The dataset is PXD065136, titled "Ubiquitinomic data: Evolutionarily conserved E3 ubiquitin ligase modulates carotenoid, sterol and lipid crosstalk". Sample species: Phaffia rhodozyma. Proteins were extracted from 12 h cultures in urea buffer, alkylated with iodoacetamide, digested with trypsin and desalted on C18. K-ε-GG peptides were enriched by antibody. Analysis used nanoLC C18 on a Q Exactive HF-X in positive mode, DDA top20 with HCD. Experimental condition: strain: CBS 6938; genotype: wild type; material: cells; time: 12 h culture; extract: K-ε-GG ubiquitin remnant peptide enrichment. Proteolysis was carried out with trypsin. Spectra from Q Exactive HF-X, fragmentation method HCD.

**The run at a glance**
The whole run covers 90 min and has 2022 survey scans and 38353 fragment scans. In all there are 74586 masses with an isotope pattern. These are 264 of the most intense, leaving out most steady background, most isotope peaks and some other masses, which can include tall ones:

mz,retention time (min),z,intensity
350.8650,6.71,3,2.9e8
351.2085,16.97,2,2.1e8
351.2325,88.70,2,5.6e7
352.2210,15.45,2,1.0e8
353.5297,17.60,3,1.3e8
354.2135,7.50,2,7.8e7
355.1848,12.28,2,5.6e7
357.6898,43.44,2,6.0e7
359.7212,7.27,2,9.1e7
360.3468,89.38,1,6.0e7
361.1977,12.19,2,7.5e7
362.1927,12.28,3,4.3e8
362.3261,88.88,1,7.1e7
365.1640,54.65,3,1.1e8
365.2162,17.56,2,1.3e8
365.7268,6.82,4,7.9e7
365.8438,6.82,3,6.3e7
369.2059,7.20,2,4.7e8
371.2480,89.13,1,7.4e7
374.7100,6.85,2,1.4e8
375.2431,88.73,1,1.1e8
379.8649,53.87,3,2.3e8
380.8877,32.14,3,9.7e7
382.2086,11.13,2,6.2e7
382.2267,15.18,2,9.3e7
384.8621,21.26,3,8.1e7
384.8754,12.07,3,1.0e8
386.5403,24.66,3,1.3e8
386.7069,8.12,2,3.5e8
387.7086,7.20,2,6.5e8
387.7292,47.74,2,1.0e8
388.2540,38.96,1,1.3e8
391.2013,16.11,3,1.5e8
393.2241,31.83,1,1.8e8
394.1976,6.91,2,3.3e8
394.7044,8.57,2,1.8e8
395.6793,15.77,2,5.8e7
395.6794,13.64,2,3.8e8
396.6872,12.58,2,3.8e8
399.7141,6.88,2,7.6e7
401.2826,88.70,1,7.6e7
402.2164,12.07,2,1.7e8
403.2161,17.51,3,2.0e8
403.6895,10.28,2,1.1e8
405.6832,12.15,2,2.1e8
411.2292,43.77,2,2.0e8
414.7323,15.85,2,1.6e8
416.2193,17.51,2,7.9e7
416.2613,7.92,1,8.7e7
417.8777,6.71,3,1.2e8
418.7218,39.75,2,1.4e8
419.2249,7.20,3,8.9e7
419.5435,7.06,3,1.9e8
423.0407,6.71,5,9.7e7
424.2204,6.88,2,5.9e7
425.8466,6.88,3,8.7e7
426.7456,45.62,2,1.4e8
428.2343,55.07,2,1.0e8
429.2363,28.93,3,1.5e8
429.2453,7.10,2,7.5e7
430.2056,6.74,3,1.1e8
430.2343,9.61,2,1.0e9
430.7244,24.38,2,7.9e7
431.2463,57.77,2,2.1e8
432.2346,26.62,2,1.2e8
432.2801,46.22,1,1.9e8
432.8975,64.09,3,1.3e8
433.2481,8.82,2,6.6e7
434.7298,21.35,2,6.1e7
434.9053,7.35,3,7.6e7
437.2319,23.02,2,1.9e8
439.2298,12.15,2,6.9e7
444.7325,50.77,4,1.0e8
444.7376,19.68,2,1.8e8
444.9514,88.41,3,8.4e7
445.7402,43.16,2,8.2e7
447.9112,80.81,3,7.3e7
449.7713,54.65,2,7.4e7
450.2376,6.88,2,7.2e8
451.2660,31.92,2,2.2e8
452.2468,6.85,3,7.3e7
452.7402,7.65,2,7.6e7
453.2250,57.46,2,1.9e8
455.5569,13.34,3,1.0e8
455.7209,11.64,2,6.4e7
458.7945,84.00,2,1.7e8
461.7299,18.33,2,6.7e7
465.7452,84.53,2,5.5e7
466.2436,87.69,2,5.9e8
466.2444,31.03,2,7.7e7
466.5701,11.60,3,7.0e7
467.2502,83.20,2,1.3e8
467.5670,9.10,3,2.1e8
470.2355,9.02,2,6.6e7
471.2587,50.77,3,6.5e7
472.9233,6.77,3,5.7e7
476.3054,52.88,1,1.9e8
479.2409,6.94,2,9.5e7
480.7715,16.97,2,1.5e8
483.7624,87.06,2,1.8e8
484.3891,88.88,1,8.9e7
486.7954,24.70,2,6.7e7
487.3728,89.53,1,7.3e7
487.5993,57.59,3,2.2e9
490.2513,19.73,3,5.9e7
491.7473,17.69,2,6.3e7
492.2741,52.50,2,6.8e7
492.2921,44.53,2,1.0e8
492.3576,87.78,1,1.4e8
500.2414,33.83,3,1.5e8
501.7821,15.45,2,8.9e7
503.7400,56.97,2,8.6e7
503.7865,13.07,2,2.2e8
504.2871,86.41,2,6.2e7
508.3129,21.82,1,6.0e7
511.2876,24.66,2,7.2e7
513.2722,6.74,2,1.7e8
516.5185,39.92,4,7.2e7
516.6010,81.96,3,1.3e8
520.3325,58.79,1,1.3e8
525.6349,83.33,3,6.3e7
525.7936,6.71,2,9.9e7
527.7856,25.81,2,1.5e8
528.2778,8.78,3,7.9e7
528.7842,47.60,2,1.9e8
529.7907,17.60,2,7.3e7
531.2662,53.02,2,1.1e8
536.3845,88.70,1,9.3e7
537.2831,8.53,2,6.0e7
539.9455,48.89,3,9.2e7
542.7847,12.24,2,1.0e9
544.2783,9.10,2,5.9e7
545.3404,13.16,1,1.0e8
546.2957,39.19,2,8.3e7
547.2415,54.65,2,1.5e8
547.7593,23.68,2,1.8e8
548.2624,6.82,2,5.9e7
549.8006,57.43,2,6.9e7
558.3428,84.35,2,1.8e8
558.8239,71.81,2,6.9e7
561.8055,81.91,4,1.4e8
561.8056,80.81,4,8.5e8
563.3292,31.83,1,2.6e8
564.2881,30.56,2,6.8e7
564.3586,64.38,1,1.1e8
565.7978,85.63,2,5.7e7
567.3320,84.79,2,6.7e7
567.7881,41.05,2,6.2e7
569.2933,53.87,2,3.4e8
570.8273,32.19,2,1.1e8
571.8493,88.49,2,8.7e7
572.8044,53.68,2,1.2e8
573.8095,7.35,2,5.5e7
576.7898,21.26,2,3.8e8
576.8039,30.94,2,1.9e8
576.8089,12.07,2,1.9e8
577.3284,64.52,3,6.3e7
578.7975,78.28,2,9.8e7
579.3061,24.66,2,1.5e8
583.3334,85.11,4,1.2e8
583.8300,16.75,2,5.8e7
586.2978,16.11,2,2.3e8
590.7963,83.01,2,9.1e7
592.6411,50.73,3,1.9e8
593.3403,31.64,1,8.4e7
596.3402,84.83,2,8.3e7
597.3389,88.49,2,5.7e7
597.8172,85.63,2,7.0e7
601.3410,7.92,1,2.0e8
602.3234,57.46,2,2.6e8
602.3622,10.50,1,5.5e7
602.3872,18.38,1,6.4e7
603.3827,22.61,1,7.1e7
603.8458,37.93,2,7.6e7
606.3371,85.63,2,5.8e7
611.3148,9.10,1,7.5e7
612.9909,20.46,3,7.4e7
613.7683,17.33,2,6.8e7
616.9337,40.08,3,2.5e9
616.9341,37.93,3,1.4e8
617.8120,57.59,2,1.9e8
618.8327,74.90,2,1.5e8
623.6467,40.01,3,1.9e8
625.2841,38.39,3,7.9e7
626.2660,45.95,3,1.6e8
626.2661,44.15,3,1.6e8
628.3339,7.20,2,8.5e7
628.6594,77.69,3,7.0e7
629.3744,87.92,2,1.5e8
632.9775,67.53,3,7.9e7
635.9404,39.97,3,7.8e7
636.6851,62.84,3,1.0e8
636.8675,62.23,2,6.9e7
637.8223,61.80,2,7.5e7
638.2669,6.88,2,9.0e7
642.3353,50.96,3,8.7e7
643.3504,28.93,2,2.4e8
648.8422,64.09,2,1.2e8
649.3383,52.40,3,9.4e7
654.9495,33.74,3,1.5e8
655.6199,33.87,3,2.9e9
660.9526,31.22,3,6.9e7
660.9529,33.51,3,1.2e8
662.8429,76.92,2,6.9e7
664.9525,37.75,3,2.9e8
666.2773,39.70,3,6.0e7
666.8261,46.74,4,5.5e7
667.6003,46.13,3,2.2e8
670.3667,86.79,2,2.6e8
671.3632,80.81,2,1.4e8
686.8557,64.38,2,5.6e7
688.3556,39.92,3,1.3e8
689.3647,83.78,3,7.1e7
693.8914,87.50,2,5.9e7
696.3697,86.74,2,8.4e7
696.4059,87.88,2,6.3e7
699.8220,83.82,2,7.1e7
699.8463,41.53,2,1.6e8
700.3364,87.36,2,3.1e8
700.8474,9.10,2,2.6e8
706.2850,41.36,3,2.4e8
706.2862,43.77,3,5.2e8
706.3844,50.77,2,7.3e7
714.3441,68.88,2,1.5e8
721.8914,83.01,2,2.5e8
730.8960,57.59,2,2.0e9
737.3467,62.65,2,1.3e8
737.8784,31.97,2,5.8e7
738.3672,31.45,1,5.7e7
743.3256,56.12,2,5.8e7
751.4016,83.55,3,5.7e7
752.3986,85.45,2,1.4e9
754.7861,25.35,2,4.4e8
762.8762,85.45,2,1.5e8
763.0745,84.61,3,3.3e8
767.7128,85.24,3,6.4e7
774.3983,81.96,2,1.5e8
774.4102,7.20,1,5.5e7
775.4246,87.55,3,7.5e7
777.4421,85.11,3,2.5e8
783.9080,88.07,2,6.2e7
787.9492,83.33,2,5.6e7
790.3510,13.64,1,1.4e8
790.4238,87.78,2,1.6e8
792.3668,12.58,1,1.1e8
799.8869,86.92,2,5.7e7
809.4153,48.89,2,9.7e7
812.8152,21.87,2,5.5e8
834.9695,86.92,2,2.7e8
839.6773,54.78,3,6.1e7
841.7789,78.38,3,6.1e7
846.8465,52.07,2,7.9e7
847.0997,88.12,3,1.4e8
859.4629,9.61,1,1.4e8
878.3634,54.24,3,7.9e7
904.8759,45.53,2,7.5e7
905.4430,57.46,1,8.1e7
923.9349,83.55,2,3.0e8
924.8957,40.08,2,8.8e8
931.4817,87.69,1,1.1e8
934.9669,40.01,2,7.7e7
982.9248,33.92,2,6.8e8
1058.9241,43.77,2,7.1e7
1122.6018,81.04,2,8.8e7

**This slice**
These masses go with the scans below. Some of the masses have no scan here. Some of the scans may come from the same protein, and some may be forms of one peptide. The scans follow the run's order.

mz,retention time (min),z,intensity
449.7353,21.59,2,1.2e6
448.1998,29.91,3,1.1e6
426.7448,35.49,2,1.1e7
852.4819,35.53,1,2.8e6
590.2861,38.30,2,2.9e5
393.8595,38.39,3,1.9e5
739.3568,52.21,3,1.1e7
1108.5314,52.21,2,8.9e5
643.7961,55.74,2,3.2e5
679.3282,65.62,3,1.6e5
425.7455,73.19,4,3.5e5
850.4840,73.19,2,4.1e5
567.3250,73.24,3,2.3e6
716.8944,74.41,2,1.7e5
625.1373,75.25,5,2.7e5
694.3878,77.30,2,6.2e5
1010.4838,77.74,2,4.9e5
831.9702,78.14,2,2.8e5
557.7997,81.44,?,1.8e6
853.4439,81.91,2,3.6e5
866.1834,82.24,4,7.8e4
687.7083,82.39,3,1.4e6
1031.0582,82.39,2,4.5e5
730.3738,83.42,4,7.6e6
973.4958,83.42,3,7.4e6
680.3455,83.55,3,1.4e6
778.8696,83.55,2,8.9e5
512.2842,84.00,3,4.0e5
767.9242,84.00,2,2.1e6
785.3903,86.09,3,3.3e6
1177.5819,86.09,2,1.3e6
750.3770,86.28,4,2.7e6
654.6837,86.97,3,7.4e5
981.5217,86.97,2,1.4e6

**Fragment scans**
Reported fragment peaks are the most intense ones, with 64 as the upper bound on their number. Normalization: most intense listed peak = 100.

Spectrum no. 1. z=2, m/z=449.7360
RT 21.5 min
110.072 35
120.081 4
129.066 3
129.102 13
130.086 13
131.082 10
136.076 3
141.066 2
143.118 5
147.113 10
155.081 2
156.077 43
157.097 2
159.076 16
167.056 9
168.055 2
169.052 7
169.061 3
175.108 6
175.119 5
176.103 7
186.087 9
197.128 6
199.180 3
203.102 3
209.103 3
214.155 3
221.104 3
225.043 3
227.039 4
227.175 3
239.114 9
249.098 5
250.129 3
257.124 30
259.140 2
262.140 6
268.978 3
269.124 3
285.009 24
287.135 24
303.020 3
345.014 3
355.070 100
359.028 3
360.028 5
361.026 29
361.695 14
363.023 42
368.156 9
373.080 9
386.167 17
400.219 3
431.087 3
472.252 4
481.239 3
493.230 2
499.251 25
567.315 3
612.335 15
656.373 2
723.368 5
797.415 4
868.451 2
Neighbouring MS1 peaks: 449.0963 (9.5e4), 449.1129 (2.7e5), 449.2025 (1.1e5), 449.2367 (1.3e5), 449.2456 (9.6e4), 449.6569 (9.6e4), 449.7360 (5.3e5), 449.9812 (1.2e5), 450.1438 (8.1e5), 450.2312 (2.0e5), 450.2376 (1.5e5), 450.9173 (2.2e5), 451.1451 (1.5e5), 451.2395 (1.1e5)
Fragment matches:
156.08 → y1 +H
257.12 → y2 +T
386.17 → y3 +E
499.25 → y4 +I
250.13 → y4++
612.34 → y5 +I
797.42 → y7 +GQ
159.08 → b2 +TG
287.14 → b3 +Q
400.22 → b4 +I
239.11 → y2-H2O
368.16 → y3-H2O
481.24 → y4-H2O
723.37 → y6-NH3
361.70 → y6-H2O++
141.07 → b2-H2O
269.12 → b3-H2O
131.08 → a2
259.14 → a3
186.09 → internal GQ
199.18 → internal II-CO
227.18 → internal II
110.07 → immonium H
Rank 1: TGQIIETH (high)
From: Tryptophan synthase (A0A0F7SQ36, Phaffia rhodozyma)

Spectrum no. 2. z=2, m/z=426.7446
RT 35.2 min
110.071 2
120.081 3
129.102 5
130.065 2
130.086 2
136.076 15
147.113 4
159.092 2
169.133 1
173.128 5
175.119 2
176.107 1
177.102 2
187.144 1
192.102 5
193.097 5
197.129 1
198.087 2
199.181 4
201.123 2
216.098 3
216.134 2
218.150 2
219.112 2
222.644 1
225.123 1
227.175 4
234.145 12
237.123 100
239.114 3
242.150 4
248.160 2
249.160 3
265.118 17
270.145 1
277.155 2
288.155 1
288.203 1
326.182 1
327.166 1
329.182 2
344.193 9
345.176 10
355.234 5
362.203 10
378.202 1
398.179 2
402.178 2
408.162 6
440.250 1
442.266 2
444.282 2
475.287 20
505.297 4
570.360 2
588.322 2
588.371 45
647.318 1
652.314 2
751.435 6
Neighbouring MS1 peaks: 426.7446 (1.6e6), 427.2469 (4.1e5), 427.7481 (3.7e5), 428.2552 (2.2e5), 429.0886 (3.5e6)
Fragment matches:
147.11 → y1 +K
234.15 → y2 +S
362.20 → y3 +Q
475.29 → y4 +L
588.37 → y5 +L
751.44 → y6 +Y
265.12 → b2 +TY
378.20 → b3 +L
129.10 → y1-H2O
130.09 → y1-NH3
216.13 → y2-H2O
344.19 → y3-H2O
345.18 → y3-NH3
570.36 → y5-H2O
237.12 → a2
198.09 → internal QS-H2O
199.18 → internal LL-CO
216.10 → internal QS
227.18 → internal LL
242.15 → internal LQ
249.16 → internal YL-CO
277.16 → internal YL
329.18 → internal LQS
355.23 → internal LLQ
442.27 → internal LLQS
136.08 → immonium Y
Rank 1: TYLLQSK (high)
From: Tryptophan synthase (A0A0F7SQ36, Phaffia rhodozyma)

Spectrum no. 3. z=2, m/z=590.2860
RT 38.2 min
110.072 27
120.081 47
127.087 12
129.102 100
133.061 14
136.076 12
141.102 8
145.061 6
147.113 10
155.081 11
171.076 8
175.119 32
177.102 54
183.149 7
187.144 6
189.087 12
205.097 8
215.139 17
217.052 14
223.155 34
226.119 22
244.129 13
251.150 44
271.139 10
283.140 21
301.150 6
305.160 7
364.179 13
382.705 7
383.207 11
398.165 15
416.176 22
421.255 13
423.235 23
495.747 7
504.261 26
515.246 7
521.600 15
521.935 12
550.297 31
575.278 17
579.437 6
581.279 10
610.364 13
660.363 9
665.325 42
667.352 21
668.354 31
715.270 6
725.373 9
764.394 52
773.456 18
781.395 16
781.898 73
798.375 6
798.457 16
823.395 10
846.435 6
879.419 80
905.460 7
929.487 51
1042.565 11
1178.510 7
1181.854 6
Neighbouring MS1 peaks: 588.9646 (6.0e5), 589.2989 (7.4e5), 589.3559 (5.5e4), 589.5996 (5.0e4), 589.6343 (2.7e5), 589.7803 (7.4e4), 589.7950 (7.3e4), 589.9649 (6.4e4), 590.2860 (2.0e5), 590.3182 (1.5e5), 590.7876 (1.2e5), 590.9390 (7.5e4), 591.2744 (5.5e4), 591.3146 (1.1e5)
Fragment matches:
175.12 → y1 +R
421.26 → y3 +VF
550.30 → y4 +E
665.33 → y5 +D
764.39 → y6 +V
382.71 → y6++
879.42 → y7 +D
504.26 → y8++ +K
301.15 → b3 +GDK
416.18 → b4 +D
515.25 → b5 +V
305.16 → y2-NH3
495.75 → y8-NH3++
283.14 → b3-H2O
398.17 → b4-H2O
145.06 → a2
581.28 → parent-H2O++
120.08 → immonium F
Rank 1: GDKDVDEVFR (high)
From: Tryptophan synthase (A0A0F7SQ36, Phaffia rhodozyma)

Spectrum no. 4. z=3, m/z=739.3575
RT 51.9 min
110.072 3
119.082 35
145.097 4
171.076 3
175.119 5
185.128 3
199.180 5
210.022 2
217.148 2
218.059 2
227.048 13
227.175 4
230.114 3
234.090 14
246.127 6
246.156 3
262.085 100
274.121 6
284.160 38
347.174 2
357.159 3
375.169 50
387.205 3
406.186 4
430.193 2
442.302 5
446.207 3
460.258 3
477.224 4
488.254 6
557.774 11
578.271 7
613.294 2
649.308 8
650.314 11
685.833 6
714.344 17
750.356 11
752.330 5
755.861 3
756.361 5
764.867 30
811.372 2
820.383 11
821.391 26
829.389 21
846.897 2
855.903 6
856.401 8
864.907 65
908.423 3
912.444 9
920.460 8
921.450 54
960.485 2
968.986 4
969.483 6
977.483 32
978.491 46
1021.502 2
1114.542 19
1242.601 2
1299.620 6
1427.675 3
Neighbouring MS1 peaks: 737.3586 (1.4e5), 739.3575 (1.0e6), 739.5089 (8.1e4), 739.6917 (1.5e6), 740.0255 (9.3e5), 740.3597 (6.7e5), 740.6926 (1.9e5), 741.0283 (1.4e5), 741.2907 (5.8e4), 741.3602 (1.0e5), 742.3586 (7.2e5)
Fragment matches:
175.12 → y1 +R
246.16 → y2 +A
406.19 → y3 +C[Carbamidomethyl]
477.22 → y4 +A
578.27 → y5 +T
649.31 → y6 +A
750.36 → y7 +T
821.39 → y8 +A
920.46 → y9 +V
977.48 → y10 +G
1114.54 → y11 +H
557.77 → y11++
1242.60 → y12 +Q
1299.62 → y13 +G
650.31 → y13++
685.83 → y14++ +A
1427.68 → y15 +G
714.34 → y15++
764.87 → y16++ +T
829.39 → y17++ +E
864.91 → y18++ +A
921.45 → y19++ +I
262.09 → b2 +TC[Carbamidomethyl]
375.17 → b3 +I
488.25 → b4 +I
613.29 → y12-NH3++
755.86 → y16-H2O++
756.36 → y16-NH3++
820.38 → y17-H2O++
855.90 → y18-H2O++
856.40 → y18-NH3++
912.44 → y19-H2O++
968.99 → y20-H2O++
969.48 → y20-NH3++
357.16 → b3-H2O
234.09 → a2
347.17 → a3
460.26 → a4
185.13 → internal IA
199.18 → internal II-CO
227.18 → internal II
230.11 → internal TGA
246.13 → internal C[Carbamidomethyl]I-CO
274.12 → internal C[Carbamidomethyl]I
387.21 → internal C[Carbamidomethyl]II
110.07 → immonium H
Rank 1: TC[Carbamidomethyl]IIAETGAGQHGVATATAC[Carbamidomethyl]AR (high)
From: Tryptophan synthase (A0A0F7SQ36, Phaffia rhodozyma)

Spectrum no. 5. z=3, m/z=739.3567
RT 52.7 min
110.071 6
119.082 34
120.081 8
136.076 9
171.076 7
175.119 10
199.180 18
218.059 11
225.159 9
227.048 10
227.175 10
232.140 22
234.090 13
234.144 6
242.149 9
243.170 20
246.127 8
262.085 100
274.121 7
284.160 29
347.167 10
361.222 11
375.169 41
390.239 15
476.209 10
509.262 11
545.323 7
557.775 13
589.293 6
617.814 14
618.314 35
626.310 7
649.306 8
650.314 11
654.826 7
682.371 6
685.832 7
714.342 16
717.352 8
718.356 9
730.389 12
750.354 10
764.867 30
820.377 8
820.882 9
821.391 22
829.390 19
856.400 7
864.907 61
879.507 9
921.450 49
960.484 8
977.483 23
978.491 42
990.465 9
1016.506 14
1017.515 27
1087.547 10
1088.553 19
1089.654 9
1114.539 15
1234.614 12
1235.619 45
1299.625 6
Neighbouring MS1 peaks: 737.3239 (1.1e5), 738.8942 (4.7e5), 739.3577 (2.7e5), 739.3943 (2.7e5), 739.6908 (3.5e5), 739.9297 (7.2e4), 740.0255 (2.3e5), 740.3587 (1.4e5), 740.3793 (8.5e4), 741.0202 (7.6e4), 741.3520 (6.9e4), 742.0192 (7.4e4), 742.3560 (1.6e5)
Same precursor as scan 4. The peaks in common include that scan's y13, y13++, y14++, y15++, y16++, y17++, y18++ and y19++.
Fragment matches:
175.12 → y1 +R
649.31 → y6
750.35 → y7 +T
821.39 → y8 +A
977.48 → y10 +GV
1114.54 → y11 +H
557.78 → y11++
1299.63 → y13 +GQ
650.31 → y13++
685.83 → y14++ +A
714.34 → y15++ +G
764.87 → y16++ +T
829.39 → y17++ +E
864.91 → y18++ +A
921.45 → y19++ +I
262.09 → b2 +TC[Carbamidomethyl]
375.17 → b3 +I
820.38 → y17-H2O++
820.88 → y17-NH3++
856.40 → y18-NH3++
234.09 → a2
199.18 → internal II-CO
227.18 → internal II
246.13 → internal C[Carbamidomethyl]I-CO
274.12 → internal C[Carbamidomethyl]I
110.07 → immonium H
Rank 1: TC[Carbamidomethyl]IIAETGAGQHGVATATAC[Carbamidomethyl]AR (high)
From: Tryptophan synthase (A0A0F7SQ36, Phaffia rhodozyma)

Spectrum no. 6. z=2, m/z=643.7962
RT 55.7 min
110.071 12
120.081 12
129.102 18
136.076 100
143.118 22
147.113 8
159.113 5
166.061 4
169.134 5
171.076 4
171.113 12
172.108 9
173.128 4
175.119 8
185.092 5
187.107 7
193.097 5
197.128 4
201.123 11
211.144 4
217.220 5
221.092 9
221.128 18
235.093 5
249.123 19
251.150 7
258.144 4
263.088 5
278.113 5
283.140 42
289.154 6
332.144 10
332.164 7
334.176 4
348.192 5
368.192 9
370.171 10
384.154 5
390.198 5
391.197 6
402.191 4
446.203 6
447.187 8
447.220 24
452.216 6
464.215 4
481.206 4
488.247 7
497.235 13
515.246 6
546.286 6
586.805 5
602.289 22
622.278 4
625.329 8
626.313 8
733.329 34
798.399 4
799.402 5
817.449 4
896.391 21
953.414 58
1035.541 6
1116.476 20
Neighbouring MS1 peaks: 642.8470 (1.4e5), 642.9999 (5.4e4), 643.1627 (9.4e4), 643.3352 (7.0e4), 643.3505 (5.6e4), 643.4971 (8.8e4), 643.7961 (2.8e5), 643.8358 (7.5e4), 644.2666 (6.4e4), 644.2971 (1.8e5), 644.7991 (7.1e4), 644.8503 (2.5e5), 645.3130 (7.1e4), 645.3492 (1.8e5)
Fragment matches:
235.09 → y2 +SE
332.14 → y3 +P
488.25 → y4 +R
602.29 → y5 +N
733.33 → y6 +M
896.39 → y7 +Y
953.41 → y8 +G
1116.48 → y9 +Y
171.11 → b2 +GL
334.18 → b3 +Y
391.20 → b4 +G
143.12 → a2
185.09 → internal PS
193.10 → internal YG-CO
221.09 → internal YG
384.15 → internal YGY
402.19 → internal MNR
497.24 → internal LYGY
136.08 → immonium Y
Rank 1: GLYGYMNRPSE (high)
From: Tryptophan synthase (A0A0F7SQ36, Phaffia rhodozyma)

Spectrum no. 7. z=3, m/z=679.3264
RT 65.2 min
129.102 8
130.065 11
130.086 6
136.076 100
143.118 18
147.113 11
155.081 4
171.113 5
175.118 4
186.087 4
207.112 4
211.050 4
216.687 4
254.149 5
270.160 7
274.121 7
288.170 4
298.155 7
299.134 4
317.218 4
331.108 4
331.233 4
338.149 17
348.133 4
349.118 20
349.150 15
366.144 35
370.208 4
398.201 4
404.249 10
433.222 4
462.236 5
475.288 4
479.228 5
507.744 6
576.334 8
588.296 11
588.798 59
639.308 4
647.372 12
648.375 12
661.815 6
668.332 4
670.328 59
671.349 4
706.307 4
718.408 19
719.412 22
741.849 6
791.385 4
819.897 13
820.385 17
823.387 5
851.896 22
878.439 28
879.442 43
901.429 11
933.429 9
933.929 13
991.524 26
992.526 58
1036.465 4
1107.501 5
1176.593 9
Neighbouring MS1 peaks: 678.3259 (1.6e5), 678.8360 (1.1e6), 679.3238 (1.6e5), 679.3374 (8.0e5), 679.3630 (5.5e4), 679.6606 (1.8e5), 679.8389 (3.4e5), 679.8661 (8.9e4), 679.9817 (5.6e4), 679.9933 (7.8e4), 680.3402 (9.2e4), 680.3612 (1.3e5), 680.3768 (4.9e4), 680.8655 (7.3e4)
Fragment matches:
175.12 → y1 +R
639.31 → y5
668.33 → y11++
741.85 → y12++ +M[Oxidation]
823.39 → y13++ +Y
851.90 → y14++ +G
933.43 → y15++ +Y
171.11 → b2 +GL
791.39 → y13-CH4SO++
819.90 → y14-CH4SO++
901.43 → y15-CH4SO++
143.12 → a2
136.08 → immonium Y
933.93 → y15++ iso1
Rank 1: GLYGYM[Oxidation]NRPSELYEATR (fairly high)
From: Tryptophan synthase (A0A0F7SQ36, Phaffia rhodozyma)

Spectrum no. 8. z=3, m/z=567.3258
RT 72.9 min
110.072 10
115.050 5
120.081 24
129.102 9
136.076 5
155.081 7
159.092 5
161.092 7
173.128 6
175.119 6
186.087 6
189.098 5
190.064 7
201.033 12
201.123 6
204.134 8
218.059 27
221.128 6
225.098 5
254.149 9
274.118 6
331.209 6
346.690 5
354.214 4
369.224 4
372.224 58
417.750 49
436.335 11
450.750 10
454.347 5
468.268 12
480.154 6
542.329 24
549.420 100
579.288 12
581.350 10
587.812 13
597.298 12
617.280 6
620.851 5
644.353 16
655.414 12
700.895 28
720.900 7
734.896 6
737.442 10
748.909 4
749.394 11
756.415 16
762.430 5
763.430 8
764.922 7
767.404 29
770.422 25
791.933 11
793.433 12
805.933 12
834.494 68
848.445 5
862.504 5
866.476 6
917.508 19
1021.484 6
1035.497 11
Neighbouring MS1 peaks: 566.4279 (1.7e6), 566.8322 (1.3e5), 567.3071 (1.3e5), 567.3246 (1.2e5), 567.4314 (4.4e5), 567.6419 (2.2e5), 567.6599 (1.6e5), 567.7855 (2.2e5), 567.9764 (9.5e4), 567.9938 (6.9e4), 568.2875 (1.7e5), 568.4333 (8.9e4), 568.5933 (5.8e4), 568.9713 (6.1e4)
Fragment matches:
175.12 → y1 +R
331.21 → y3 +GV
468.27 → y4 +H
581.35 → y5 +L
737.44 → y7 +GV
369.22 → y7++
834.49 → y8 +P
417.75 → y8++
225.10 → b2 +HS
597.30 → b6
767.40 → b8 +LG
866.48 → b9 +V
763.43 → b16++
579.29 → b6-H2O
346.69 → b7-H2O++
749.39 → b8-H2O
254.15 → internal GVP
110.07 → immonium H
Rank 1: HSATLSLGVPGVLHGVR (high)
From: Tryptophan synthase (A0A0F7SQ36, Phaffia rhodozyma)
Probable co-eluting peptide: GC[Carbamidomethyl]FDIGLPAGK [z=2] - y2 204.13, b2 218.06, y4 372.22, b4 480.15, y6 542.33, y7 655.41, y9 917.51

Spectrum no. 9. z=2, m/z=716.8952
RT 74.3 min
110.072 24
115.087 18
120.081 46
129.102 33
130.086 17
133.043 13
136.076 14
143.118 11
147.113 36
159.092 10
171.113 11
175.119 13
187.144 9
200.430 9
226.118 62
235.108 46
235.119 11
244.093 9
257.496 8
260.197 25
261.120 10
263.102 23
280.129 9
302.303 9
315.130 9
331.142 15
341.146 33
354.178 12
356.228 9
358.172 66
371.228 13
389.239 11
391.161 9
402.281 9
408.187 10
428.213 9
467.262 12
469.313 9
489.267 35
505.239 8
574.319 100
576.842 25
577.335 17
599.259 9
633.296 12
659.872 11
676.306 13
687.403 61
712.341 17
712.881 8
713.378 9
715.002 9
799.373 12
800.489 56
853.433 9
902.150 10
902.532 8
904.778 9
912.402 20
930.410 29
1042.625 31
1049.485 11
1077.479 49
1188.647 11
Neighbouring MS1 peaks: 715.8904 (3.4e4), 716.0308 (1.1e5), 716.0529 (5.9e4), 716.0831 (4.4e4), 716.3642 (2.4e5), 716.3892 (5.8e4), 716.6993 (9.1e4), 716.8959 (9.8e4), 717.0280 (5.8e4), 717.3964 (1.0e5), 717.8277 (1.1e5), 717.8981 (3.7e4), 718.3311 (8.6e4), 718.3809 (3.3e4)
Fragment matches:
147.11 → y1 +K
260.20 → y2 +I
389.24 → y3 +E
574.32 → y5 +GQ
687.40 → y6 +I
800.49 → y7 +I
1042.63 → y8 +K[GG]
263.10 → b2 +DF
391.16 → b3 +Q
633.30 → b4 +K[GG]
129.10 → y1-H2O
130.09 → y1-NH3
371.23 → y3-H2O
576.84 → y9-H2O++
577.34 → y9-NH3++
235.11 → a2
143.12 → internal IG-CO
171.11 → internal IG
315.13 → internal GQE
356.23 → internal K[GG]I
428.21 → internal IGQE
469.31 → internal K[GG]II
120.08 → immonium F
Rank 1: DFQK[GG]IIGQEIK (high)
From: Tryptophan synthase (A0A0F7SQ36, Phaffia rhodozyma)

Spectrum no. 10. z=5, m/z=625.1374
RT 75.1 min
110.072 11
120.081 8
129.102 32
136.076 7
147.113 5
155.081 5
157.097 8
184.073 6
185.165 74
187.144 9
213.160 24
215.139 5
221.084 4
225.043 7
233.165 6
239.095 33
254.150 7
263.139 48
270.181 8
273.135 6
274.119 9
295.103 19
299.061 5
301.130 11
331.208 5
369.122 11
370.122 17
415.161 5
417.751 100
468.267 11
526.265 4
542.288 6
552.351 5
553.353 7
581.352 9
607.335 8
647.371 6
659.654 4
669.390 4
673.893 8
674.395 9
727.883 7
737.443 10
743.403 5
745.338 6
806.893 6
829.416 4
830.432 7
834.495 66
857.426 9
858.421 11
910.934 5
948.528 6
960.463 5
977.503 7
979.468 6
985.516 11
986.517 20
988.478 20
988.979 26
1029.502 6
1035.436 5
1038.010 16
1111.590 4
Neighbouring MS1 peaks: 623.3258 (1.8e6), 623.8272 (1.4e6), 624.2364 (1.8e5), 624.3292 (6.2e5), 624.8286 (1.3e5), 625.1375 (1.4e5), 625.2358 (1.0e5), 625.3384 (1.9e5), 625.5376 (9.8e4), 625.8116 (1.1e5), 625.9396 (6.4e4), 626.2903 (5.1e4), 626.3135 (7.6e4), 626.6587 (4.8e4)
Fragment matches:
331.21 → y3 +GVR
468.27 → y4 +H
581.35 → y5 +L
737.44 → y7 +GV
834.50 → y8 +P
417.75 → y8++
213.16 → b2 +LV
270.18 → b3 +G
185.17 → a2
254.15 → internal GVP
110.07 → immonium H
Rank 1: LVGVEAGGHGVDSDKHSATLSLGVPGVLHGVR isolated at M+1 (low)
From: Tryptophan synthase (A0A0F7SQ36, Phaffia rhodozyma), if the peptide is right

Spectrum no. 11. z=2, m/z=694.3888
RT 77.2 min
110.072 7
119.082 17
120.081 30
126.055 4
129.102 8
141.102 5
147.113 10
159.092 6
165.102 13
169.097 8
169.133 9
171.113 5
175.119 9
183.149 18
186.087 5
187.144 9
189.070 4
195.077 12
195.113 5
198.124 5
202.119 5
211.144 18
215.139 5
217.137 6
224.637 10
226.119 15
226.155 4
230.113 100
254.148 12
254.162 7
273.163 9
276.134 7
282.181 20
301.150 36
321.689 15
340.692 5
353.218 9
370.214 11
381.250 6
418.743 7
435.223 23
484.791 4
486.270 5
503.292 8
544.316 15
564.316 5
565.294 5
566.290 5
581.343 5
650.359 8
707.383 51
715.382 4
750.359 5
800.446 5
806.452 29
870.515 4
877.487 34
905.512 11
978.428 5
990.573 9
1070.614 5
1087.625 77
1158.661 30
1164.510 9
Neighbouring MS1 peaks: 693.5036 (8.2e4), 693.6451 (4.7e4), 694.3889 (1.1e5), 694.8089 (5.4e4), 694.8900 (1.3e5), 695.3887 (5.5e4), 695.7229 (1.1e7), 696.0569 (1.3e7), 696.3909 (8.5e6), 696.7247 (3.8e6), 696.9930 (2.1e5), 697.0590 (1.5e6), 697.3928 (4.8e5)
Fragment matches:
175.12 → y1 +R
503.29 → y5
650.36 → y6 +F
707.38 → y7 +G
806.45 → y8 +V
877.49 → y9 +A
990.57 → y10 +L
1087.63 → y11 +P
544.32 → y11++
1158.66 → y12 +A
230.11 → b2 +TQ
301.15 → b3 +A
486.27 → y5-NH3
564.32 → b6-H2O
565.29 → b6-NH3
202.12 → a2
141.10 → internal AP-CO
169.10 → internal AP
171.11 → internal AV
183.15 → internal PL-CO
211.14 → internal PL
282.18 → internal APL
353.22 → internal APLA
381.25 → internal PLAV
120.08 → immonium F
Rank 1: TQAPLAVGFGVATR (high)
From: Tryptophan synthase (A0A0F7SQ36, Phaffia rhodozyma)

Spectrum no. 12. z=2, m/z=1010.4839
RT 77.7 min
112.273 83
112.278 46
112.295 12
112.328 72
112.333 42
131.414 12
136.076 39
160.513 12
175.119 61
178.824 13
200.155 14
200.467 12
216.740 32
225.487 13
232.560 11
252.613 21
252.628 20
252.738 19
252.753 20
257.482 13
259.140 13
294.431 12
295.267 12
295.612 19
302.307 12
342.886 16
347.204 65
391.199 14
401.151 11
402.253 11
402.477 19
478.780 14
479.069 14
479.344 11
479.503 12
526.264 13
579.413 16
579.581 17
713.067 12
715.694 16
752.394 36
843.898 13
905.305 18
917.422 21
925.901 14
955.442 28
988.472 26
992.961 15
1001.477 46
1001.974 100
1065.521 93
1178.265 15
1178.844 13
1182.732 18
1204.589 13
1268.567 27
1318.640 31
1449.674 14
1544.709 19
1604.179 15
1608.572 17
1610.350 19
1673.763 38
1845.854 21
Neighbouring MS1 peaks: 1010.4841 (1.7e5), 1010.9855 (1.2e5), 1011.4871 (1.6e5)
Fragment matches:
175.12 → y1 +R
347.20 → y3 +AT
752.39 → y6 +LYE
1065.52 → y9 +PSE
843.90 → y14++
391.20 → b4
955.44 → b8
1268.57 → b11 +PSE
1544.71 → b13 +LY
1673.76 → b14 +E
1845.85 → b16 +AT
259.14 → y2-NH3
1204.59 → y10-NH3
1318.64 → y11-NH3
1449.67 → y12-NH3
1001.48 → parent-H2O++
1001.97 → parent-NH3++
136.08 → immonium Y
Rank 1: GLYGYMNRPSELYEATR (fairly high)
From: Tryptophan synthase (A0A0F7SQ36, Phaffia rhodozyma)

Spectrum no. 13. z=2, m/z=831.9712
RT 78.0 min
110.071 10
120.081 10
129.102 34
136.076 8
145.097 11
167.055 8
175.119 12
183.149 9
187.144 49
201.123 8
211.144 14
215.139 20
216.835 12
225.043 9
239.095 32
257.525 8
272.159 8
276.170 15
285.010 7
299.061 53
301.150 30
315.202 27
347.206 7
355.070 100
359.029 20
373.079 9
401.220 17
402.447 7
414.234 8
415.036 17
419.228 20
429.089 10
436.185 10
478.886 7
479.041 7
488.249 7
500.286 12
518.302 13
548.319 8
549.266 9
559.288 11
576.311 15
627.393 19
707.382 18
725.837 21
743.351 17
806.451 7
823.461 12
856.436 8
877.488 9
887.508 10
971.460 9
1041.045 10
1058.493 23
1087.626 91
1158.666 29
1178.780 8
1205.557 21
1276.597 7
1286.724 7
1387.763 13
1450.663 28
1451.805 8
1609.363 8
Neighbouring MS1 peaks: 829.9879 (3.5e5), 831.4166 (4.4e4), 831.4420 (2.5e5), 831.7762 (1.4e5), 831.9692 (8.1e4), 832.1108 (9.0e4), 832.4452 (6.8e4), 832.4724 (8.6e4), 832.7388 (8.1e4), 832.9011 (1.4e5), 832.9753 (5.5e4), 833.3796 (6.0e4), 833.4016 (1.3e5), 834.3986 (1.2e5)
Relative to scan 11, this peptide measures about 275.16 Da heavier. Recurring here: scan 11's y1, y7, y8, y9, y11 and y12. Shifted by that mass: scan 11's b3 to 576.31 (b5 here).
Fragment matches:
175.12 → y1 +R
347.21 → y3 +AT
707.38 → y7
806.45 → y8 +V
877.49 → y9 +A
1087.63 → y11 +PL
1158.67 → y12 +A
1286.72 → y13 +Q
276.17 → b2 +KF
576.31 → b5 +TQA
1387.76 → b14
488.25 → b4-NH3
559.29 → b5-NH3
548.32 → a5
823.46 → parent-NH3++
272.16 → internal VAT
301.15 → internal TQA
120.08 → immonium F
Rank 1: KFTQAPLAVGFGVATR (high)
From: Tryptophan synthase (A0A0F7SQ36, Phaffia rhodozyma)
Probable co-eluting peptide: TISSAFSDIGHLC[Carbamidomethyl]EK [z=2] - b2 215.14, y3 436.19, y4 549.27, y6 743.35, y7 856.44, y8 971.46, y9 1058.49, y10 1205.56, y11 1276.60, y13 1450.66

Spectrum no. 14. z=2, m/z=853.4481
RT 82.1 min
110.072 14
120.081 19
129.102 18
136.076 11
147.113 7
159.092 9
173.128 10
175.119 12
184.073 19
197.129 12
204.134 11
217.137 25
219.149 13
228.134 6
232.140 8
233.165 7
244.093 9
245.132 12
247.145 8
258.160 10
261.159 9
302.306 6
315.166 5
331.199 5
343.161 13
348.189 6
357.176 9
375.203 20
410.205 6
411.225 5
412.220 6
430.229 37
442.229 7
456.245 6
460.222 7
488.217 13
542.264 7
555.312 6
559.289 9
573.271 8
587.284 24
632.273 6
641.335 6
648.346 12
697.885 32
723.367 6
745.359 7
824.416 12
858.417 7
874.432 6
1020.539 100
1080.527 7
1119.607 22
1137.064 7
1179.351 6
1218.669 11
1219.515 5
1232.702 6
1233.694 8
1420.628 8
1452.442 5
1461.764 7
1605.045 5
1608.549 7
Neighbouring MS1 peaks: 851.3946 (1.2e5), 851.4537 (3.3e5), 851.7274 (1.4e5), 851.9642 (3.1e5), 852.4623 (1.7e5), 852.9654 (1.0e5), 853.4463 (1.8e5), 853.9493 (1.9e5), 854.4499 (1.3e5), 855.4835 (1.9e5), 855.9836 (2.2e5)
Fragment matches:
147.11 → y1 +K
723.37 → y7
824.42 → y8 +T
1020.54 → y10 +PV
1119.61 → y11 +V
1218.67 → y12 +V
1461.76 → y15 +GGE
245.13 → b2 +ML
488.22 → b5 +GGE
587.28 → b6 +V
129.10 → y1-H2O
217.14 → a2
460.22 → a5
559.29 → a6
228.13 → internal LGG
244.09 → internal GGE
343.16 → internal GGEV
357.18 → internal LGGE
442.23 → internal PVTSG
Rank 1: MLGGEVVPVTSGSMTLK (fairly high)
From: Tryptophan synthase (A0A0F7SQ36, Phaffia rhodozyma)

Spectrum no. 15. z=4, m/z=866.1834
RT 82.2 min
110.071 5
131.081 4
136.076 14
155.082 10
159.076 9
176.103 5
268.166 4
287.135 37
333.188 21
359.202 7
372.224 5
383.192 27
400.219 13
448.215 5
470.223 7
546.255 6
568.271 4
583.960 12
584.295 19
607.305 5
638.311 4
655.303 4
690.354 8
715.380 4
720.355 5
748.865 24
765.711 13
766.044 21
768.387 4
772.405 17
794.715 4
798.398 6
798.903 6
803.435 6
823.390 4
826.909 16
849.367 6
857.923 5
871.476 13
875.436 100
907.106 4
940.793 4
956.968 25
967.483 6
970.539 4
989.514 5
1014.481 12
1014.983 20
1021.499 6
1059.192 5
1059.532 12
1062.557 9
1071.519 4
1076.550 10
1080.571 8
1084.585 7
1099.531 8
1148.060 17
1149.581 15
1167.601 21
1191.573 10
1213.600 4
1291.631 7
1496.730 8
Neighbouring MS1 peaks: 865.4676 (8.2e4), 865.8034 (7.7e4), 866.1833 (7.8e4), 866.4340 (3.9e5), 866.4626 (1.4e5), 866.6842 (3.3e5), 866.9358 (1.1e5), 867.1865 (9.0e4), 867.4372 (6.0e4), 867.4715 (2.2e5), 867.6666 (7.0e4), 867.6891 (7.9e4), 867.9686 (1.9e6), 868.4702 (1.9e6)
Relative to scan 1, this peptide measures about 2563.25 Da heavier. The peaks in common include that scan's b2, b3 and b4.
Fragment matches:
333.19 → y3 +TGR
448.22 → y4 +D
690.35 → y5 +K[GG]
803.44 → y6 +L
989.51 → y7 +W
1076.55 → y8 +S
1213.60 → y9 +H
607.31 → y9++
720.36 → y11++ +PE
1496.73 → y12 +G
748.87 → y12++
798.40 → y13++ +V
826.91 → y14++ +G
875.44 → y15++ +P
583.96 → y15+++
956.97 → y16++ +Y
638.31 → y16+++
1014.48 → y17++ +D
1099.53 → y19++ +GL
1148.06 → y20++ +P
765.71 → y20+++
1191.57 → y21++ +S
794.72 → y21+++
1291.63 → y23++ +SI
907.11 → y24+++ +H
940.79 → y25+++ +T
1021.50 → y27+++ +IE
1059.19 → y28+++ +I
159.08 → b2 +TG
287.14 → b3 +Q
400.22 → b4 +I
967.48 → b9
1080.57 → b10 +I
1167.60 → b11 +S
1059.53 → y8-NH3
383.19 → b4-NH3
1062.56 → b10-H2O
1149.58 → b11-H2O
131.08 → a2
372.22 → a4
155.08 → internal PG
268.17 → internal PGL
546.26 → internal PGLDY
110.07 → immonium H
136.08 → immonium Y
584.30 → y15+++ iso1
766.04 → y20+++ iso1
798.90 → y13++ iso1
1014.98 → y17++ iso1
Rank 1: TGQIIETHSISPGLDYPGVGPEHSWLK[GG]DTGR (high)
From: Tryptophan synthase (A0A0F7SQ36, Phaffia rhodozyma)

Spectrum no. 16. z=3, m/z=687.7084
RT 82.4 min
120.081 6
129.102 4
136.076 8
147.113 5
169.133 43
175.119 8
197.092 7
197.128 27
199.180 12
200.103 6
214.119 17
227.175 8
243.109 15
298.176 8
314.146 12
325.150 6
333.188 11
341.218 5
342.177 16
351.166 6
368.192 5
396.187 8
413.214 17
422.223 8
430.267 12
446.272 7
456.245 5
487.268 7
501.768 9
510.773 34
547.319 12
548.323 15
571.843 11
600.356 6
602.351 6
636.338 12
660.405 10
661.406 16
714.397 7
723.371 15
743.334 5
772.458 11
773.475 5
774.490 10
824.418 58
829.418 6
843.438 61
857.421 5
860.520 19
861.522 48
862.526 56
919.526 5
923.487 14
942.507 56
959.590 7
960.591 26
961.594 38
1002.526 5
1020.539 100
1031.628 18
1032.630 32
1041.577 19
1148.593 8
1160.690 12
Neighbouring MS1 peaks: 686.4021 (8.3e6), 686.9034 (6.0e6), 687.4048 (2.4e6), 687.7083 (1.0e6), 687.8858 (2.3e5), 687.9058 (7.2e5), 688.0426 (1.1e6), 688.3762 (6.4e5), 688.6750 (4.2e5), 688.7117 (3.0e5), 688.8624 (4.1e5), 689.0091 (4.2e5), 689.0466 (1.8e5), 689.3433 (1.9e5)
Against scan 14, this peptide measures about 355.22 Da heavier. Shared peaks include that scan's y1, y7, y8 and y10. Shifted by that mass: scan 14's b2 to 600.36 (b4 here), b5 to 843.44 (b7 here), b6 to 942.51 (b8 here).
Fragment matches:
147.11 → y1 +K
636.34 → y6
723.37 → y7 +S
824.42 → y8 +T
923.49 → y9 +V
1020.54 → y10 +P
510.77 → y10++
487.27 → b3 +IK[GG]M
600.36 → b4 +L
714.40 → b6 +GG
843.44 → b7 +E
422.22 → b7++
942.51 → b8 +V
1041.58 → b9 +V
129.10 → y1-H2O
1002.53 → y10-H2O
501.77 → y10-H2O++
413.21 → b7-H2O++
169.13 → internal VP-CO
197.13 → internal VP
298.18 → internal PVT
Rank 1: IK[GG]MLGGEVVPVTSGSMTLK (high)
From: Tryptophan synthase (A0A0F7SQ36, Phaffia rhodozyma)
Probable co-eluting peptide: VNQAVSLLTIGTR [z=2] - y1 175.12, b2 214.12, y3 333.19, b3 342.18, y4 446.27, y5 547.32, y6 660.41, y8 860.52, y9 959.59

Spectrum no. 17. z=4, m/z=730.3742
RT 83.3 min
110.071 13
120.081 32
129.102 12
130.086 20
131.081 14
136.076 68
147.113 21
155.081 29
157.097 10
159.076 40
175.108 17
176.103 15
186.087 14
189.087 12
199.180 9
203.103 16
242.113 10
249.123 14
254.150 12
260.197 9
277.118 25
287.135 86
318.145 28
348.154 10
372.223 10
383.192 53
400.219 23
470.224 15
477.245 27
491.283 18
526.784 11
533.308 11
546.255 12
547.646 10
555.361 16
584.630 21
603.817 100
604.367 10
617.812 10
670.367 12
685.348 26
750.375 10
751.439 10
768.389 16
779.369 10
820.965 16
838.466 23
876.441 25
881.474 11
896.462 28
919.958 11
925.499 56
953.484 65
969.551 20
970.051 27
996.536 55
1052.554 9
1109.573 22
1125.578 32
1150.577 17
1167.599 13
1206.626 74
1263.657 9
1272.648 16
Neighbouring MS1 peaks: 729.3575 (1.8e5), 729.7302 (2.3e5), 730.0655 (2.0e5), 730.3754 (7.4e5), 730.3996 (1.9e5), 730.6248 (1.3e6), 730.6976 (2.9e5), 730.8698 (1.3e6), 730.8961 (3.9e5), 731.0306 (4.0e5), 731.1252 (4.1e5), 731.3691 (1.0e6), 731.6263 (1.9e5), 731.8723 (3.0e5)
Compared with scan 1, the neutral mass is about 2020.01 Da heavier. The peaks in common include scan 1's b2, b3 and b4.
Fragment matches:
147.11 → y1 +K
260.20 → y2 +L
533.31 → y4 +SW
670.37 → y5 +H
896.46 → y7 +PE
953.48 → y8 +G
477.25 → y8++
1052.55 → y9 +V
526.78 → y9++
1109.57 → y10 +G
1206.63 → y11 +P
603.82 → y11++
685.35 → y12++ +Y
876.44 → y16++
584.63 → y16+++
919.96 → y17++ +S
159.08 → b2 +TG
287.14 → b3 +Q
400.22 → b4 +I
1167.60 → b11
129.10 → y1-H2O
130.09 → y1-NH3
383.19 → b4-NH3
1150.58 → b11-NH3
131.08 → a2
372.22 → a4
155.08 → internal PG
157.10 → internal GV
186.09 → internal GQ
242.11 → internal SPG
254.15 → internal PGV
318.15 → internal YPG
546.26 → internal PGLDY
110.07 → immonium H
136.08 → immonium Y
Rank 1: TGQIIETHSISPGLDYPGVGPEHSWLK (high)
From: Tryptophan synthase (A0A0F7SQ36, Phaffia rhodozyma)
Probable co-eluting peptide: STFEASSFIGSSLK [z=2] - b2 189.09, y5 491.28, y6 604.37, y7 751.44, y8 838.47, y9 925.50, y10 996.54, y11 1125.58, y12 1272.65

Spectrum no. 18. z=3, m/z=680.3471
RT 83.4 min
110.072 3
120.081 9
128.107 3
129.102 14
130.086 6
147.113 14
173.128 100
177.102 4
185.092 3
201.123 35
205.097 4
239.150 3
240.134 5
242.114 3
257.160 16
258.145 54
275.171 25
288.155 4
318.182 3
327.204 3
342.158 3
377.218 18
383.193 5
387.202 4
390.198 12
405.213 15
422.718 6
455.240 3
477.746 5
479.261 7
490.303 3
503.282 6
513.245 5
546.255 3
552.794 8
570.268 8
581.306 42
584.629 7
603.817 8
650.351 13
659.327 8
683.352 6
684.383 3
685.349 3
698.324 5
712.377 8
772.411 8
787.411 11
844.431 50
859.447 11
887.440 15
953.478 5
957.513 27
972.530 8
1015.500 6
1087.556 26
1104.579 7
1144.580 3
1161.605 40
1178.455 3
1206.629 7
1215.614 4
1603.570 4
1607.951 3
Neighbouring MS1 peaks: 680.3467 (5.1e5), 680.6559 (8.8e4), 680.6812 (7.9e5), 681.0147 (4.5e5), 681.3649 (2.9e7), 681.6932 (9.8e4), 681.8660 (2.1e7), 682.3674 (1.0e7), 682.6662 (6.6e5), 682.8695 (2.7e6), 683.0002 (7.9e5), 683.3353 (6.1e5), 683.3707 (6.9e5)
Against scan 17, the neutral mass is about 879.45 Da lighter. Shared peaks include that scan's y1, y8, y11, y11++, y12++ and y16+++. Shifted by that mass: that scan's b11 to 288.16 (b3 here).
Fragment matches:
147.11 → y1 +K
953.48 → y8
1206.63 → y11 +PGV
603.82 → y11++
685.35 → y12++ +Y
584.63 → y16+++
201.12 → b2 +SI
288.16 → b3 +S
129.10 → y1-H2O
130.09 → y1-NH3
173.13 → a2
242.11 → internal SPG
383.19 → internal PGLD
387.20 → internal SWL
546.26 → internal PGLDY
110.07 → immonium H
Rank 1: SISPGLDYPGVGPEHSWLK (medium)
From: Tryptophan synthase (A0A0F7SQ36, Phaffia rhodozyma), if the peptide is right

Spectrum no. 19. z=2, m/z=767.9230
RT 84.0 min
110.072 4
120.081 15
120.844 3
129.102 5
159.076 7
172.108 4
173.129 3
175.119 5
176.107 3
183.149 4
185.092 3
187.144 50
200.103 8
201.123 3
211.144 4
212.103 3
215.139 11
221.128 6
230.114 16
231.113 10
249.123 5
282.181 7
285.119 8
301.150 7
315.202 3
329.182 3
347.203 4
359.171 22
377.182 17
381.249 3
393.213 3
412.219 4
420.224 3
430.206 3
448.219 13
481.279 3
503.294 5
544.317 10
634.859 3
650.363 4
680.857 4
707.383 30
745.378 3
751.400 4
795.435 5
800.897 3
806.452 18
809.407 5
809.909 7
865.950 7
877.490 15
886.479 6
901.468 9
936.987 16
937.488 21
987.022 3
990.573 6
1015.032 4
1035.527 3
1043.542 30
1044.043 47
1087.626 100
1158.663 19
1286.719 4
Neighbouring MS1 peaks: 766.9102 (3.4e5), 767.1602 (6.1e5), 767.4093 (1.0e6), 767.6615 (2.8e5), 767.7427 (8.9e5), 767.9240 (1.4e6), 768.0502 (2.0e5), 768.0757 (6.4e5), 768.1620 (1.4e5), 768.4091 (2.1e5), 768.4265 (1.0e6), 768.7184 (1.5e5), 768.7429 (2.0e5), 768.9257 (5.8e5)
Compared with scan 13, this peptide measures about 128.10 Da lighter. Recurring here: scan 13's y1, y3, y7, y8, y9, y11, y12 and y13. Moved by the same mass: that scan's b5 to 448.22 (b4 here).
Fragment matches:
175.12 → y1 +R
347.20 → y3 +AT
503.29 → y5 +GV
650.36 → y6 +F
707.38 → y7 +G
806.45 → y8 +V
877.49 → y9 +A
990.57 → y10 +L
1087.63 → y11 +P
544.32 → y11++
1158.66 → y12 +A
1286.72 → y13 +Q
249.12 → b2 +FT
377.18 → b3 +Q
448.22 → b4 +A
634.86 → y13-H2O++
231.11 → b2-H2O
359.17 → b3-H2O
430.21 → b4-H2O
221.13 → a2
420.22 → a4
172.11 → internal QA-CO
183.15 → internal PL-CO
200.10 → internal QA
211.14 → internal PL
212.10 → internal TQ-H2O
230.11 → internal TQ
282.18 → internal APL
301.15 → internal TQA
329.18 → internal GVAT
381.25 → internal PLAV
120.08 → immonium F
Rank 1: FTQAPLAVGFGVATR (high)
From: Tryptophan synthase (A0A0F7SQ36, Phaffia rhodozyma)

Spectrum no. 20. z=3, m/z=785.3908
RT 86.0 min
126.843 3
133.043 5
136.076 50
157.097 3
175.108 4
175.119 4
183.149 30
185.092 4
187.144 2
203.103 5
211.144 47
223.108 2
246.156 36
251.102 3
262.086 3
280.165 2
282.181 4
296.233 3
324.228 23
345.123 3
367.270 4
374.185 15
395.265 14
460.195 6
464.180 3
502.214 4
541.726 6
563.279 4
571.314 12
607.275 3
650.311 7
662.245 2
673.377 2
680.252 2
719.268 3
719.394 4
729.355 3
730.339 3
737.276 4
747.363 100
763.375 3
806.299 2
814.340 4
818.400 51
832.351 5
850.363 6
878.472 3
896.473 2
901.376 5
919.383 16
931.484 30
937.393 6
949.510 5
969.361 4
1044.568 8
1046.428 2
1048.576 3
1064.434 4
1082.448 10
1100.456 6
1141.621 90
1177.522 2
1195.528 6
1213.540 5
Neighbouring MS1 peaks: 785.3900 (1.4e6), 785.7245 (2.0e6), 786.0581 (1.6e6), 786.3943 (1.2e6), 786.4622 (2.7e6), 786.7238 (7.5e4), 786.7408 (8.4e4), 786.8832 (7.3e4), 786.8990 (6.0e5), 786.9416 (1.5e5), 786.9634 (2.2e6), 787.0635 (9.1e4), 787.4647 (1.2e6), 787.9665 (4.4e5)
Fragment matches:
175.12 → y1 +R
246.16 → y2 +A
563.28 → y5 +TTD
650.31 → y6 +S
747.36 → y7 +P
374.19 → y7++
818.40 → y8 +A
931.48 → y9 +I
1044.57 → y10 +L
1141.62 → y11 +P
571.31 → y11++
203.10 → b2 +TT
464.18 → b4 +C[Carbamidomethyl]T
680.25 → b6 +SE
737.28 → b7 +G
850.36 → b8 +L
937.39 → b9 +S
1100.46 → b10 +Y
1213.54 → b11 +I
223.11 → y4-NH3++
729.36 → y7-H2O
730.34 → y7-NH3
185.09 → b2-H2O
345.12 → b3-H2O
662.25 → b6-H2O
719.27 → b7-H2O
832.35 → b8-H2O
919.38 → b9-H2O
1082.45 → b10-H2O
1195.53 → b11-H2O
175.11 → a2
183.15 → internal IP-CO
211.14 → internal IP
251.10 → internal SY
262.09 → internal TC[Carbamidomethyl]
282.18 → internal IAP
324.23 → internal IPL
395.27 → internal PLIA
502.21 → internal PSTTD
133.04 → immonium C(cam)
136.08 → immonium Y
Rank 1: TTC[Carbamidomethyl]TSEGLSYIPLIAPSTTDAR (high)
From: Tryptophan synthase (A0A0F7SQ36, Phaffia rhodozyma)

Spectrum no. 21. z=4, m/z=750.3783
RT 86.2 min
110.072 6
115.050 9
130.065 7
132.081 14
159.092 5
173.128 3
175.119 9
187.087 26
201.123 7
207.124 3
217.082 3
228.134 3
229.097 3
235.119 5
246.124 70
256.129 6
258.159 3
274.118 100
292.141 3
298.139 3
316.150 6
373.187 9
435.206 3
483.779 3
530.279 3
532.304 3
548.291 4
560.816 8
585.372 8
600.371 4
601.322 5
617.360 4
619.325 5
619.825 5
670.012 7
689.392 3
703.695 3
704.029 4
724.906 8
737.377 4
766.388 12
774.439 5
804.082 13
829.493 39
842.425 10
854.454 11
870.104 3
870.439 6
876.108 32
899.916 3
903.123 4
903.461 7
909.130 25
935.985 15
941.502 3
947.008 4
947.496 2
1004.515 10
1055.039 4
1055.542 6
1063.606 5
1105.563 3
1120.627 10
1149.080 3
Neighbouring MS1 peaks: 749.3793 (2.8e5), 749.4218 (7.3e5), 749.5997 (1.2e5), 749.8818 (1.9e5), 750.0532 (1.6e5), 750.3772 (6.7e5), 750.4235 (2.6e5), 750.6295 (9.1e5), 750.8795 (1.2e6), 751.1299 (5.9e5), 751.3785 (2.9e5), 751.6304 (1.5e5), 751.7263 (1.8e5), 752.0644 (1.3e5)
Fragment matches:
175.12 → y1 +R
585.37 → y5
829.49 → y7 +PF
483.78 → y8++ +H
1063.61 → y9 +P
532.30 → y9++
1120.63 → y10 +G
560.82 → y10++
617.36 → y11++ +I
724.91 → y14++ +GSA
774.44 → y15++ +V
854.45 → y16++ +C[Carbamidomethyl]
935.99 → y17++ +Y
1004.52 → y18++ +H
670.01 → y18+++
1055.04 → y19++ +T
703.70 → y19+++
1105.56 → y20++ +T
737.38 → y20+++
1149.08 → y21++ +S
766.39 → y21+++
804.08 → y22+++ +L
842.43 → y23+++ +D
876.11 → y24+++ +T
909.13 → y25+++ +V
274.12 → b2 +SW
373.19 → b3 +V
246.12 → a2
173.13 → internal VT-CO
201.12 → internal VT
207.12 → internal PH-CO
217.08 → internal TD
235.12 → internal PH
292.14 → internal GPH
298.14 → internal VTD-H2O
316.15 → internal VTD
110.07 → immonium H
159.09 → immonium W
704.03 → y19+++ iso1
1055.54 → y19++ iso1
Rank 1: SWVTDLSTTHYC[Carbamidomethyl]VGSAIGPHPFPTIVR (high)
From: Tryptophan synthase (A0A0F7SQ36, Phaffia rhodozyma)

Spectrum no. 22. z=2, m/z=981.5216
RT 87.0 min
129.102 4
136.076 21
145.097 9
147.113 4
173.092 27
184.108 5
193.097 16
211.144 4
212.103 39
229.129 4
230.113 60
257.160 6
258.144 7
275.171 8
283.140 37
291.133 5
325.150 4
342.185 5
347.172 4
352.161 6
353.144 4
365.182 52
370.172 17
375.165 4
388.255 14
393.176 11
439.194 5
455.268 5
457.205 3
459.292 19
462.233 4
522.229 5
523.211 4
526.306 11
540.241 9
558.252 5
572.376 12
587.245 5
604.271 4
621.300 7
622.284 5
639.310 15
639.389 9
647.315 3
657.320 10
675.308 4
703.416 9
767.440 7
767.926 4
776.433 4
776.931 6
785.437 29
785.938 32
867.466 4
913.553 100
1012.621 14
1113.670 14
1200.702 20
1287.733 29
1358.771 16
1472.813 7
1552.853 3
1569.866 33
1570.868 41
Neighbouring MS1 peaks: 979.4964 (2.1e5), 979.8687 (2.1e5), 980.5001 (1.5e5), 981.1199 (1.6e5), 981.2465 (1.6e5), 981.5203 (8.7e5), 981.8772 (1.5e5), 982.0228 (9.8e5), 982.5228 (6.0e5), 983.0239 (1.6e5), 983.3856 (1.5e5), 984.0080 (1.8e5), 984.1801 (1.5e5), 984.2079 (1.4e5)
Fragment matches:
147.11 → y1 +K
275.17 → y2 +Q
388.26 → y3 +L
459.29 → y4 +A
572.38 → y5 +L
703.42 → y6 +M
913.55 → y8 +PL
1012.62 → y9 +V
1113.67 → y10 +T
1200.70 → y11 +S
1287.73 → y12 +S
1358.77 → y13 +A
1472.81 → y14 +N
1569.87 → y15 +P
785.44 → y15++
173.09 → b2 +TA
230.11 → b3 +G
393.18 → b4 +Y
604.27 → b6 +PN
675.31 → b7 +A
129.10 → y1-H2O
257.16 → y2-H2O
258.14 → y2-NH3
776.43 → y15-H2O++
776.93 → y15-NH3++
212.10 → b3-H2O
375.17 → b4-H2O
587.25 → b6-NH3
145.10 → a2
365.18 → a4
647.32 → a7
211.14 → internal PL
283.14 → internal PNA
342.19 → internal PLM
370.17 → internal PNAS
455.27 → internal PLML
457.21 → internal PNASS
526.31 → internal PLMLA
558.25 → internal PNASST
639.39 → internal PLMLAL
136.08 → immonium Y
785.94 → y15++ iso1
1570.87 → y15 iso1
Rank 1: TAGYPNASSTVPLMLALQK (high)
From: Tryptophan synthase (A0A0F7SQ36, Phaffia rhodozyma)

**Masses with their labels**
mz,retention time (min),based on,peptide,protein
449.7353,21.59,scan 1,TGQIIETH,Tryptophan synthase (A0A0F7SQ36)
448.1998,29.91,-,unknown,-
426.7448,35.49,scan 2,TYLLQSK,Tryptophan synthase (A0A0F7SQ36)
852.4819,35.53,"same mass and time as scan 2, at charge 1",TYLLQSK,Tryptophan synthase (A0A0F7SQ36)
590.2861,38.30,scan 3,GDKDVDEVFR,Tryptophan synthase (A0A0F7SQ36)
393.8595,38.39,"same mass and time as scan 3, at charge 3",GDKDVDEVFR,Tryptophan synthase (A0A0F7SQ36)
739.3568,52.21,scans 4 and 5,TC[Carbamidomethyl]IIAETGAGQHGVATATAC[Carbamidomethyl]AR,Tryptophan synthase (A0A0F7SQ36)
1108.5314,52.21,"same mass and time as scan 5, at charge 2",TC[Carbamidomethyl]IIAETGAGQHGVATATAC[Carbamidomethyl]AR,Tryptophan synthase (A0A0F7SQ36)
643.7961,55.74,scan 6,GLYGYMNRPSE,Tryptophan synthase (A0A0F7SQ36)
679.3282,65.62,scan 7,GLYGYM[Oxidation]NRPSELYEATR,Tryptophan synthase (A0A0F7SQ36)
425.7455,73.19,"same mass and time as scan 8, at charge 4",HSATLSLGVPGVLHGVR,Tryptophan synthase (A0A0F7SQ36)
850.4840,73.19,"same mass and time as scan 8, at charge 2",HSATLSLGVPGVLHGVR,Tryptophan synthase (A0A0F7SQ36)
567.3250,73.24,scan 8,HSATLSLGVPGVLHGVR,Tryptophan synthase (A0A0F7SQ36)
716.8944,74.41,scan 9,DFQK[GG]IIGQEIK,Tryptophan synthase (A0A0F7SQ36)
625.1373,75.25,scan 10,LVGVEAGGHGVDSDKHSATLSLGVPGVLHGVR isolated at M+1 (uncertain),"Tryptophan synthase (A0A0F7SQ36), if the peptide is right"
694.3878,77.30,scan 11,TQAPLAVGFGVATR,Tryptophan synthase (A0A0F7SQ36)
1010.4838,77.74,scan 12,GLYGYMNRPSELYEATR,Tryptophan synthase (A0A0F7SQ36)
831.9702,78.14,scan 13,KFTQAPLAVGFGVATR,Tryptophan synthase (A0A0F7SQ36)
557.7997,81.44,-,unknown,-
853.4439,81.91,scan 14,MLGGEVVPVTSGSMTLK,Tryptophan synthase (A0A0F7SQ36)
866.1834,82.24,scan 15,TGQIIETHSISPGLDYPGVGPEHSWLK[GG]DTGR,Tryptophan synthase (A0A0F7SQ36)
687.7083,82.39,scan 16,IK[GG]MLGGEVVPVTSGSMTLK,Tryptophan synthase (A0A0F7SQ36)
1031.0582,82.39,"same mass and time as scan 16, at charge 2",IK[GG]MLGGEVVPVTSGSMTLK,Tryptophan synthase (A0A0F7SQ36)
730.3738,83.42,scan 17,TGQIIETHSISPGLDYPGVGPEHSWLK,Tryptophan synthase (A0A0F7SQ36)
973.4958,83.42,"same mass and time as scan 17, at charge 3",TGQIIETHSISPGLDYPGVGPEHSWLK,Tryptophan synthase (A0A0F7SQ36)
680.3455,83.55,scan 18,SISPGLDYPGVGPEHSWLK (uncertain),"Tryptophan synthase (A0A0F7SQ36), if the peptide is right"
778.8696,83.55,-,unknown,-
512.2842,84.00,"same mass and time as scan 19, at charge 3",FTQAPLAVGFGVATR,Tryptophan synthase (A0A0F7SQ36)
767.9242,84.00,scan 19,FTQAPLAVGFGVATR,Tryptophan synthase (A0A0F7SQ36)
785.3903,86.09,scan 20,TTC[Carbamidomethyl]TSEGLSYIPLIAPSTTDAR,Tryptophan synthase (A0A0F7SQ36)
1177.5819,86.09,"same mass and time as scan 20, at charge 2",TTC[Carbamidomethyl]TSEGLSYIPLIAPSTTDAR,Tryptophan synthase (A0A0F7SQ36)
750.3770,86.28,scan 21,SWVTDLSTTHYC[Carbamidomethyl]VGSAIGPHPFPTIVR,Tryptophan synthase (A0A0F7SQ36)
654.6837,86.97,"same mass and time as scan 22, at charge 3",TAGYPNASSTVPLMLALQK,Tryptophan synthase (A0A0F7SQ36)
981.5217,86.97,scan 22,TAGYPNASSTVPLMLALQK,Tryptophan synthase (A0A0F7SQ36)

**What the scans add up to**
- Scans 1, 2, 3, 4, 5, 6, 7, 8, 9, 11, 12, 13, 14, 15, 16, 17, 19, 20, 21 and 22: 18 peptides of Tryptophan synthase (A0A0F7SQ36, Phaffia rhodozyma). These scans cover residues 25-43, 109-130, 172-187, 317-333, 374-395, 419-437, 446-483, 537-591 and 649-658 of its 671 residues. Scans 10 and 18 may belong here too.